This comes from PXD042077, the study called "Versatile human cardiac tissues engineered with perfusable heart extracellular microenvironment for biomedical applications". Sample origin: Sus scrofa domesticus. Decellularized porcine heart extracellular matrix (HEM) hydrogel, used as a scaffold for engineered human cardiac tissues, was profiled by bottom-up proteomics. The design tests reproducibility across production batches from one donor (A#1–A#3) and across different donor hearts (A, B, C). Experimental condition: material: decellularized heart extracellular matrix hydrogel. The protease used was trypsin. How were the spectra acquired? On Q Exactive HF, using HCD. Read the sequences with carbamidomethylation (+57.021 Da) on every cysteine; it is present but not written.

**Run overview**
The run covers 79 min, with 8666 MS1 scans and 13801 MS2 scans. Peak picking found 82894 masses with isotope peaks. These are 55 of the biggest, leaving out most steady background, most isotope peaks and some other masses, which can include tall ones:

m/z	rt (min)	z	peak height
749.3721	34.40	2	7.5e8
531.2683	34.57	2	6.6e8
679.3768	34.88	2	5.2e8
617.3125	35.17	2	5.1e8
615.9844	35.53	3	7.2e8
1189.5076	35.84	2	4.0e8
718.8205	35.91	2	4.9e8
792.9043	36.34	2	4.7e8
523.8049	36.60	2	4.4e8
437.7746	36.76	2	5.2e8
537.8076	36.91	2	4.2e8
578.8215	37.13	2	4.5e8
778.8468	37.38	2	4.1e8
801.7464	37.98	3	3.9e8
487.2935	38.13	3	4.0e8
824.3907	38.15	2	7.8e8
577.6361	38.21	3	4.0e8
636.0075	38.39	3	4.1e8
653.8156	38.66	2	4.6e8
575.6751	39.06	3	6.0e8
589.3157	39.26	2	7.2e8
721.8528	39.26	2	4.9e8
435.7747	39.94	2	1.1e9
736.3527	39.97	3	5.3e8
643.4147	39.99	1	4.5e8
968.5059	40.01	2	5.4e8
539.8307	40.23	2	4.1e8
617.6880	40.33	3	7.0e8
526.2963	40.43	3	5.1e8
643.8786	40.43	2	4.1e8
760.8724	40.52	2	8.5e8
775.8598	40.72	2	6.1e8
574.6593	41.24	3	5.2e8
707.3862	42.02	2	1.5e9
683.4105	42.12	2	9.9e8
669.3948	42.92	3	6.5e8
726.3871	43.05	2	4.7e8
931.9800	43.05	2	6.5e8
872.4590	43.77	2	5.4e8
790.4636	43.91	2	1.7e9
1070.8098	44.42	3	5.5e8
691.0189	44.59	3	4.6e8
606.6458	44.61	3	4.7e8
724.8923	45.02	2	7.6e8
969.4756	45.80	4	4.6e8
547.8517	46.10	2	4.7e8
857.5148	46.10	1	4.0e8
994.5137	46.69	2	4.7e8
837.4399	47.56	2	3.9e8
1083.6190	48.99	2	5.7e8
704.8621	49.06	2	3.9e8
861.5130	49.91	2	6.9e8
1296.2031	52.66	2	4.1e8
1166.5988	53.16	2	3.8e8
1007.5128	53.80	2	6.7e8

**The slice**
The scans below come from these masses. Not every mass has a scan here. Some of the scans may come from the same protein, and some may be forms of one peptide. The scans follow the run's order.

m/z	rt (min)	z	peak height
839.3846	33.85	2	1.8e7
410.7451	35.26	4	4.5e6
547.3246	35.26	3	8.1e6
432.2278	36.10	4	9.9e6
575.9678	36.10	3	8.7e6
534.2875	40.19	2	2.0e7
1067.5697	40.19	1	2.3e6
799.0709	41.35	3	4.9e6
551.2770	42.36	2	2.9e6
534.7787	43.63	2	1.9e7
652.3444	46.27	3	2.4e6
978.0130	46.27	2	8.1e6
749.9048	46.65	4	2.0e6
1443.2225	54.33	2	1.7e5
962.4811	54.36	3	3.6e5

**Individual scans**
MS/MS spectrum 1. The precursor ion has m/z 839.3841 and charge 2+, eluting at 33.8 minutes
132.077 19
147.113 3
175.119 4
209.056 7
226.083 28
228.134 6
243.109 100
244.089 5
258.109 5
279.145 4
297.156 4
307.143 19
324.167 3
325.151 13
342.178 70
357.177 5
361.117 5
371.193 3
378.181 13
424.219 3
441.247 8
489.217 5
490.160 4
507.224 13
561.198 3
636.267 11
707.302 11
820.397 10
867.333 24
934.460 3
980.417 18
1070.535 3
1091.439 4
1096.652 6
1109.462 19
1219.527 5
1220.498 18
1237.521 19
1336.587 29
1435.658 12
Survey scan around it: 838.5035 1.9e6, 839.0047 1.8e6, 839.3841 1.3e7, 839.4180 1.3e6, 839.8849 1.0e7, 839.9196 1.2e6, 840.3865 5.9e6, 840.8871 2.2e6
Marked peaks:
- y_1+, 147.11
- y_2+, 307.14
- y_3+, 378.18
- y_4+, 507.22
- y_5+, 636.27
- y_6+, 707.30
- y_7+, 867.33
- y_8+, 980.42
- y_9+, 1109.46
- y_10+, 1237.52
- y_11+, 1336.59
- y_12+, 1435.66
- b_2+, 243.11
- b_3+, 342.18
- b_4+, 441.25
- y_4-H2O+, 489.22
- y_10-NH3+, 1220.50
- b_2-NH3+, 226.08
- b_3-H2O+, 324.17
- b_3-NH3+, 325.15
- b_4-NH3+, 424.22
- internal QV, 228.13
- internal QE, 258.11
- internal VQE, 357.18
- internal CAE, 361.12
- internal QEI, 371.19
- internal CAEE, 490.16
Peptide: NQVVQEICAEEACK (0.99)
Protein: Collagen type VI alpha 6 chain (COL6A6, A0A8D1BDC1)

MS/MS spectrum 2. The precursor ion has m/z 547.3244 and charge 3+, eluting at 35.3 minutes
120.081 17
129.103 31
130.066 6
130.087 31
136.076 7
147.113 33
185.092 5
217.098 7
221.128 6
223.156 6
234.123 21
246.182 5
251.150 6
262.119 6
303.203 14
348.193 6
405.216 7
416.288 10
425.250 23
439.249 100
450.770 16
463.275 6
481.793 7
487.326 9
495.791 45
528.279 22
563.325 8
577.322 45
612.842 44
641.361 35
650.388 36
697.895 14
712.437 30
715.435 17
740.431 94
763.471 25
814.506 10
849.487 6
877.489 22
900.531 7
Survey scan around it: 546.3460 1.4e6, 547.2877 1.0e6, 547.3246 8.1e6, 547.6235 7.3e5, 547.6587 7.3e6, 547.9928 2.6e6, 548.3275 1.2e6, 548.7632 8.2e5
Marked peaks:
- y_1+, 147.11
- y_2+, 246.18
- y_3+, 303.20
- y_4+, 416.29
- y_5+, 487.33
- y_6+, 650.39
- y_7+, 763.47
- y_8+, 900.53
- y_8++, 450.77
- b_4+, 528.28
- b_5+, 641.36
- b_6+, 740.43
- b_7+, 877.49
- b_7++, 439.25
- b_8++, 495.79
- b_9++, 577.32
- b_10++, 612.84
- b_12++, 697.90
- y_1-H2O+, 129.10
- y_1-NH3+, 130.09
- a_6+, 712.44
- internal HI-CO, 223.16
- internal HI, 251.15
- internal IYA, 348.19
- internal YAIG, 405.22
- imm(Y), 136.08
Peptide: LREELVHIYAIGVK (0.99)
Protein: Collagen type VI alpha 6 chain (COL6A6, A0A8D1BDC1)

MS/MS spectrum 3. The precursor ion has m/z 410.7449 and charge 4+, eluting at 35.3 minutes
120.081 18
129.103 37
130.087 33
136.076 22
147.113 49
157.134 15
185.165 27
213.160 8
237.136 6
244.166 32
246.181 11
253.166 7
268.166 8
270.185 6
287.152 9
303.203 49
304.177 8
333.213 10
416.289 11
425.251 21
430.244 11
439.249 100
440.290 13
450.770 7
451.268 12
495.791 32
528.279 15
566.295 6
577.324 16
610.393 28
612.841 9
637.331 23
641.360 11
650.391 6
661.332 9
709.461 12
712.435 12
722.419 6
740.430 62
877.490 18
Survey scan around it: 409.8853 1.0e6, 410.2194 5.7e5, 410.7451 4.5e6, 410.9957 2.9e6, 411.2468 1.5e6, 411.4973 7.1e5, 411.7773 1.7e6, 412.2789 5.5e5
The same neutral mass as scan 2, at another charge and at about the same time. Recurring here: scan 2's b_9++, b_10++, y_1+, y_2+, y_3+, y_4+, y_6+ and y_8++.
Marked peaks:
- y_1+, 147.11
- y_2+, 246.18
- y_3+, 303.20
- y_4+, 416.29
- y_5++, 244.17
- y_6+, 650.39
- y_8++, 450.77
- b_4+, 528.28
- b_5+, 641.36
- b_6+, 740.43
- b_7+, 877.49
- b_7++, 439.25
- b_8++, 495.79
- b_9++, 577.32
- b_10++, 612.84
- y_1-H2O+, 129.10
- y_1-NH3+, 130.09
- b_2-NH3+, 253.17
- b_6-H2O+, 722.42
- b_7-H2O++, 430.24
- a_6+, 712.44
- internal LV-CO, 185.17
- internal LV, 213.16
- internal VH, 237.14
- imm(Y), 136.08
Peptide: LREELVHIYAIGVK (0.99)
Protein: Collagen type VI alpha 6 chain (COL6A6, A0A8D1BDC1)

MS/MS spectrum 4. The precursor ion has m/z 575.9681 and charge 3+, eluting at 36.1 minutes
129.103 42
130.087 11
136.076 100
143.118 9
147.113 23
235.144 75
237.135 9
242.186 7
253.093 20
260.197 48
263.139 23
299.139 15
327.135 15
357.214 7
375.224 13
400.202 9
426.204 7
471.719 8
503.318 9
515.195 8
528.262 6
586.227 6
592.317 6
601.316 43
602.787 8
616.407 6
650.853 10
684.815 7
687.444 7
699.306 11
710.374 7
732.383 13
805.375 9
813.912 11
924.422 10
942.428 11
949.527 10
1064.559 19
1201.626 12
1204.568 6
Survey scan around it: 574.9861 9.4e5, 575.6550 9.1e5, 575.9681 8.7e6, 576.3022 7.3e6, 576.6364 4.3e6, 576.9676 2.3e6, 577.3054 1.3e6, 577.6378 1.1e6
Marked peaks:
- y_1+, 147.11
- y_2+, 260.20
- y_3+, 375.22
- y_4+, 503.32
- y_5+, 616.41
- y_6+, 687.44
- y_8+, 949.53
- y_9+, 1064.56
- y_10+, 1201.63
- y_10++, 601.32
- y_11++, 650.85
- y_12++, 732.38
- y_13++, 813.91
- b_2+, 263.14
- b_3+, 426.20
- b_7+, 924.42
- y_1-H2O+, 129.10
- y_1-NH3+, 130.09
- y_2-H2O+, 242.19
- y_3-H2O+, 357.21
- y_10-H2O++, 592.32
- a_2+, 235.14
- internal VH, 237.14
- internal HD, 253.09
- internal YY-CO, 299.14
- internal YY, 327.14
- internal YVH, 400.20
- imm(Y), 136.08
Peptide: VYYVHDFDALKDIK (0.99)
Protein: Collagen type VI alpha 6 chain (COL6A6, A0A8D1BDC1)

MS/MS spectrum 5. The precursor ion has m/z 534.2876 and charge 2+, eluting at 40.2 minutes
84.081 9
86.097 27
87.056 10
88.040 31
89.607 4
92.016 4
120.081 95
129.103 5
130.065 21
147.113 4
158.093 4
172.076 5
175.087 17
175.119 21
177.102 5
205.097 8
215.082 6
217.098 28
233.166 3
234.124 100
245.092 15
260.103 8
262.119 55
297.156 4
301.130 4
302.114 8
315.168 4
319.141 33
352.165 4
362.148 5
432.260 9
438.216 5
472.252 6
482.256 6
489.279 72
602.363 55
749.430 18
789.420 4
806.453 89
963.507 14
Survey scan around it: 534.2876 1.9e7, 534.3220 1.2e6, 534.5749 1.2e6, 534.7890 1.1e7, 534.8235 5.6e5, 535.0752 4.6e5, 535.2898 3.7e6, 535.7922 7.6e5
Marked peaks:
- y_1+, 175.12
- y_4+, 432.26
- y_5+, 489.28
- y_6+, 602.36
- y_7+, 749.43
- y_8+, 806.45
- b_2+, 262.12
- b_3+, 319.14
- y_1-NH3+, 158.09
- y_5-NH3+, 472.25
- y_8-NH3+, 789.42
- b_2-NH3+, 245.09
- b_3-H2O+, 301.13
- b_3-NH3+, 302.11
- a_1+, 87.06
- a_2+, 234.12
- internal FG-CO, 177.10
- internal FG, 205.10
- internal LGGS, 315.17
- internal FGF, 352.17
- imm(L/I), 86.10
- imm(F), 120.08
Peptide: NFGFLGGSLR (0.99)
Protein: Collagen type VI alpha 6 chain (COL6A6, A0A8D1BDC1)

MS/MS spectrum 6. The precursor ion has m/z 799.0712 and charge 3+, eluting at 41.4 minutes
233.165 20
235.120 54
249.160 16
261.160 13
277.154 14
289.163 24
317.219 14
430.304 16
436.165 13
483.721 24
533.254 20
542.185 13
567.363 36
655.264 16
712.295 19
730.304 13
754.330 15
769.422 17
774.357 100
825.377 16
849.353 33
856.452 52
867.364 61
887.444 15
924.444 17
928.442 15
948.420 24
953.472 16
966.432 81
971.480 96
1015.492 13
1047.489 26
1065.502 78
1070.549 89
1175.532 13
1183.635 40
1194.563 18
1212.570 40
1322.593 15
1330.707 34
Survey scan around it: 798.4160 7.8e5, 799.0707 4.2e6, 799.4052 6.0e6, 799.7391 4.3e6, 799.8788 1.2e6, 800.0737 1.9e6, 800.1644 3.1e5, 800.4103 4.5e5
Marked peaks:
- y_3+, 317.22
- y_4+, 430.30
- y_5+, 567.36
- y_7+, 769.42
- y_8+, 856.45
- y_9+, 971.48
- y_10+, 1070.55
- y_11+, 1183.64
- y_12+, 1330.71
- b_2+, 235.12
- b_8+, 867.36
- b_9+, 966.43
- b_9++, 483.72
- b_10+, 1065.50
- b_10++, 533.25
- b_11+, 1212.57
- y_9-H2O+, 953.47
- b_8-H2O+, 849.35
- b_9-H2O+, 948.42
- b_10-H2O+, 1047.49
- b_11-H2O+, 1194.56
- internal FL-CO, 233.17
- internal FL, 261.16
Peptide: HPGPEYADVVFLVDSSDHLGIK (0.99)
Protein: Collagen type VI alpha 6 chain (COL6A6, A0A8D1BDC1)

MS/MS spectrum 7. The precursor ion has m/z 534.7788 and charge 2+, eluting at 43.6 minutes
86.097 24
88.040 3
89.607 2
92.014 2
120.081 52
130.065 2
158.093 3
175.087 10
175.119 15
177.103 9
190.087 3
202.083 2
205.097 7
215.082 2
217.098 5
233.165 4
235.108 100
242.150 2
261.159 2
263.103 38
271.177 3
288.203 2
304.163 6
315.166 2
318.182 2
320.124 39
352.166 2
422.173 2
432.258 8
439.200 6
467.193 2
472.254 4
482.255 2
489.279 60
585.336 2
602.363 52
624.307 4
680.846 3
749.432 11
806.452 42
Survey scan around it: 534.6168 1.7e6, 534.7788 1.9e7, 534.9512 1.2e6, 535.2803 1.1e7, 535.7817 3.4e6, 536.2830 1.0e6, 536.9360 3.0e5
Compared with scan 5, this peptide measures about 0.98 Da heavier. The peaks in common include that scan's y_1+, y_4+, y_5+, y_6+, y_7+ and y_8+. Moved by the same mass: that scan's b_2+ to 263.10, b_3+ to 320.12.
Marked peaks:
- y_1+, 175.12
- y_2+, 288.20
- y_4+, 432.26
- y_5+, 489.28
- y_6+, 602.36
- y_7+, 749.43
- y_8+, 806.45
- b_2+, 263.10
- b_3+, 320.12
- b_4+, 467.19
- y_1-NH3+, 158.09
- y_2-NH3+, 271.18
- y_5-NH3+, 472.25
- y_6-NH3+, 585.34
- a_1+, 88.04
- a_2+, 235.11
- a_4+, 439.20
- internal FG-CO, 177.10
- internal GGS, 202.08
- internal FG, 205.10
- internal FL-CO, 233.17
- internal FL, 261.16
- internal LGGS, 315.17
- internal GFL, 318.18
- internal FGF, 352.17
- imm(L/I), 86.10
- imm(F), 120.08
Peptide: N(deam)FGFLGGSLR (0.98)
Protein: Collagen type VI alpha 6 chain (COL6A6, A0A8D1BDC1)

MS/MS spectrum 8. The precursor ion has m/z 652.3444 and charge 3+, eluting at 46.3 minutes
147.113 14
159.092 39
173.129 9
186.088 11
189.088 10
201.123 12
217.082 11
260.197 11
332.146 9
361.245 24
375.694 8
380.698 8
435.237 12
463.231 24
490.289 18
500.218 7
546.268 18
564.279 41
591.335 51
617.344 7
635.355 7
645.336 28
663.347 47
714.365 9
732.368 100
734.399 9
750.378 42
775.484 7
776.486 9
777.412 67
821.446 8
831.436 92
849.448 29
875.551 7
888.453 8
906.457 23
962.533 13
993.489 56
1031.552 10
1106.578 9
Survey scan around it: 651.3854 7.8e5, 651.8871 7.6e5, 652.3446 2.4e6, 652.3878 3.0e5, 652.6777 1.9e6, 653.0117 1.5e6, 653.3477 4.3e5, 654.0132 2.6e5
Marked peaks:
- y_1+, 147.11
- y_2+, 260.20
- y_3+, 361.25
- y_4+, 490.29
- y_5+, 591.34
- y_6+, 777.41
- y_7+, 906.46
- y_8+, 993.49
- y_9+, 1106.58
- b_4+, 463.23
- b_5+, 564.28
- b_6+, 663.35
- b_7+, 750.38
- b_7++, 375.69
- b_8+, 849.45
- b_9+, 962.53
- y_6-NH3++, 380.70
- y_7-H2O+, 888.45
- b_5-H2O+, 546.27
- b_6-H2O+, 645.34
- b_7-H2O+, 732.37
- b_8-H2O+, 831.44
- b_10-H2O+, 1031.55
- a_4+, 435.24
- a_6+, 635.36
- internal TV-CO, 173.13
- internal SE-CO, 189.09
- internal TV, 201.12
- internal SE, 217.08
- internal TET, 332.15
- imm(W), 159.09
Peptide: (pyro)-QITHTVSVLSEWTETLK (0.99)
Protein: Collagen type VI alpha 6 chain (COL6A6, A0A8D1BDC1)

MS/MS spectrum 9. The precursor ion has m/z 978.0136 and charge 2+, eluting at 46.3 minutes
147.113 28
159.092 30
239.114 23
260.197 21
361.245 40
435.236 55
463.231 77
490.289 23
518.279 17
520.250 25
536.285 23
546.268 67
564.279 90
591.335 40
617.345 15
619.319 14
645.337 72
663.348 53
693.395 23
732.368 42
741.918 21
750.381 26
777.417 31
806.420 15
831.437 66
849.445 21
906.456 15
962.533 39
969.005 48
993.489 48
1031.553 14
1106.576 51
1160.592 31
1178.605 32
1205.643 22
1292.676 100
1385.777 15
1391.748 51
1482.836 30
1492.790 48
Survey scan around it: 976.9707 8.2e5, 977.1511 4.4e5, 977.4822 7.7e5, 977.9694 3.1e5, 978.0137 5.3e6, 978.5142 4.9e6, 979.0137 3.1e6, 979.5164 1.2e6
Same neutral mass as scan 8, at another charge and at about the same time. The peaks in common include scan 8's y_2+, y_3+, y_4+, y_5+, y_6+, y_7+, y_8+ and y_9+.
Marked peaks:
- y_1+, 147.11
- y_2+, 260.20
- y_3+, 361.25
- y_4+, 490.29
- y_5+, 591.34
- y_6+, 777.42
- y_7+, 906.46
- y_8+, 993.49
- y_9+, 1106.58
- y_10+, 1205.64
- y_11+, 1292.68
- y_12+, 1391.75
- y_13+, 1492.79
- b_4+, 463.23
- b_5+, 564.28
- b_6+, 663.35
- b_7+, 750.38
- b_8+, 849.45
- b_9+, 962.53
- b_11+, 1178.61
- y_14-H2O++, 806.42
- b_5-H2O+, 546.27
- b_6-H2O+, 645.34
- b_7-H2O+, 732.37
- b_8-H2O+, 831.44
- b_10-H2O+, 1031.55
- b_11-H2O+, 1160.59
- a_4+, 435.24
- a_5+, 536.29
- p-H2O++, 969.01
- internal TH, 239.11
- imm(W), 159.09
Peptide: (pyro)-QITHTVSVLSEWTETLK (0.99)
Protein: Collagen type VI alpha 6 chain (COL6A6, A0A8D1BDC1)

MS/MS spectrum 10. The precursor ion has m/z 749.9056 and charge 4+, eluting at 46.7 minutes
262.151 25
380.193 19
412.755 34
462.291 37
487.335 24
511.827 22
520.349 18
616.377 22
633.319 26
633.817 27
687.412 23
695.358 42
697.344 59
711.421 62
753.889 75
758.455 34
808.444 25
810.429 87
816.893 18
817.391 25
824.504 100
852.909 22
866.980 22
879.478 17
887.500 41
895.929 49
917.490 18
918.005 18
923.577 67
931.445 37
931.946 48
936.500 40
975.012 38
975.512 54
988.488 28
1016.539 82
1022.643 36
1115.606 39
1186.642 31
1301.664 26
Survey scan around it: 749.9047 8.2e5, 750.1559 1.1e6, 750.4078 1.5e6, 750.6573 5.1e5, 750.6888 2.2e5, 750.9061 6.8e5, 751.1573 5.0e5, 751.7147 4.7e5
Marked peaks:
- y_4+, 487.34
- y_5+, 616.38
- y_6+, 687.41
- y_7+, 758.46
- y_8+, 887.50
- y_9+, 1016.54
- y_10+, 1115.61
- y_11+, 1186.64
- y_12+, 1301.66
- y_15++, 816.89
- y_17++, 895.93
- y_18++, 931.45
- b_6+, 711.42
- b_7+, 824.50
- b_7++, 412.76
- b_8+, 923.58
- b_8++, 462.29
- b_9+, 1022.64
- b_9++, 511.83
- internal PPILV, 520.35
- y_15++ 13C, 817.39
- y_18++ 13C, 931.95
Peptide: KQFPPILVVLASADSEDAVEEAAEALRK (0.99)
Protein: Collagen type VI alpha 6 chain (COL6A6, A0A8D1BDC1)
Another precursor seems to contribute: EHLLMALAGIDTLLIQASYTQRPAESR (4+, m/z 750.15): y_2+ 262.15, b_3+ 380.19, b_6+ 695.36, b_7+ 808.44, b_8+ 879.48, b_9+ 936.50

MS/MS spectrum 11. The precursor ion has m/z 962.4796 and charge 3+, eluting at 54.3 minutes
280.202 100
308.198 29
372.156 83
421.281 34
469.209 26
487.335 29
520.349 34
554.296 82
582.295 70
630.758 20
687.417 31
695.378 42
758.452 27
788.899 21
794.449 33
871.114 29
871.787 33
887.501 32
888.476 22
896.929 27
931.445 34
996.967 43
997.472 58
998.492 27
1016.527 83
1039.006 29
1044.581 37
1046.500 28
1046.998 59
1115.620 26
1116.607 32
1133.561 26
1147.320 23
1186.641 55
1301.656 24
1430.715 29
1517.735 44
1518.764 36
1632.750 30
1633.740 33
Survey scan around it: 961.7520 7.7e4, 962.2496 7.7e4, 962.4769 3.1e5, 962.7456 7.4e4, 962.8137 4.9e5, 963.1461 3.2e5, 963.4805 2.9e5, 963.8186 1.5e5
Marked peaks:
- y_4+, 487.34
- y_6+, 687.42
- y_7+, 758.45
- y_8+, 887.50
- y_9+, 1016.53
- y_10+, 1115.62
- y_11+, 1186.64
- y_12+, 1301.66
- y_13+, 1430.72
- y_14+, 1517.74
- y_15+, 1632.75
- y_18++, 931.45
- y_19++, 996.97
- y_20++, 1046.50
- y_25+++, 871.11
- b_3+, 372.16
- b_4+, 469.21
- b_5+, 582.30
- b_6+, 695.38
- b_7+, 794.45
- a_5+, 554.30
- internal PPI, 308.20
- internal PPIL, 421.28
- internal PPILV, 520.35
- y_19++ 13C, 997.47
- y_20++ 13C, 1047.00
- y_15+ 13C, 1633.74
Peptide: (pyro)-QYPPILVVMASADSEDAVEEAAEALRK (0.99)
Protein: a variant or close relative of Collagen type VI alpha 6 chain (COL6A6, A0A8D1BDC1)

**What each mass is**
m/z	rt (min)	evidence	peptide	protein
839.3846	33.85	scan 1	NQVVQEICAEEACK	COL6A6
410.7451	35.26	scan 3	LREELVHIYAIGVK	COL6A6
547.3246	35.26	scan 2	LREELVHIYAIGVK	COL6A6
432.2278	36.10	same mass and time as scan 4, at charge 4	VYYVHDFDALKDIK	COL6A6
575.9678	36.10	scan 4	VYYVHDFDALKDIK	COL6A6
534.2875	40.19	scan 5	NFGFLGGSLR	COL6A6
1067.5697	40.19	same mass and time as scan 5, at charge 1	NFGFLGGSLR	COL6A6
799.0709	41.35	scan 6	HPGPEYADVVFLVDSSDHLGIK	COL6A6
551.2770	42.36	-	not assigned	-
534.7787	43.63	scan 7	N(deam)FGFLGGSLR	COL6A6
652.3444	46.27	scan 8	(pyro)-QITHTVSVLSEWTETLK	COL6A6
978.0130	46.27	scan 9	(pyro)-QITHTVSVLSEWTETLK	COL6A6
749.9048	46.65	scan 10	KQFPPILVVLASADSEDAVEEAAEALRK	COL6A6
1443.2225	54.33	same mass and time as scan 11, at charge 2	(pyro)-QYPPILVVMASADSEDAVEEAAEALRK	a variant or close relative of COL6A6
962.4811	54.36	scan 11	(pyro)-QYPPILVVMASADSEDAVEEAAEALRK	a variant or close relative of COL6A6

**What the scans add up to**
- Scans 1, 2, 3, 4, 5, 6, 7, 8, 9, 10 and 11: 8 peptides of Collagen type VI alpha 6 chain (COL6A6, A0A8D1BDC1) or of its close relatives.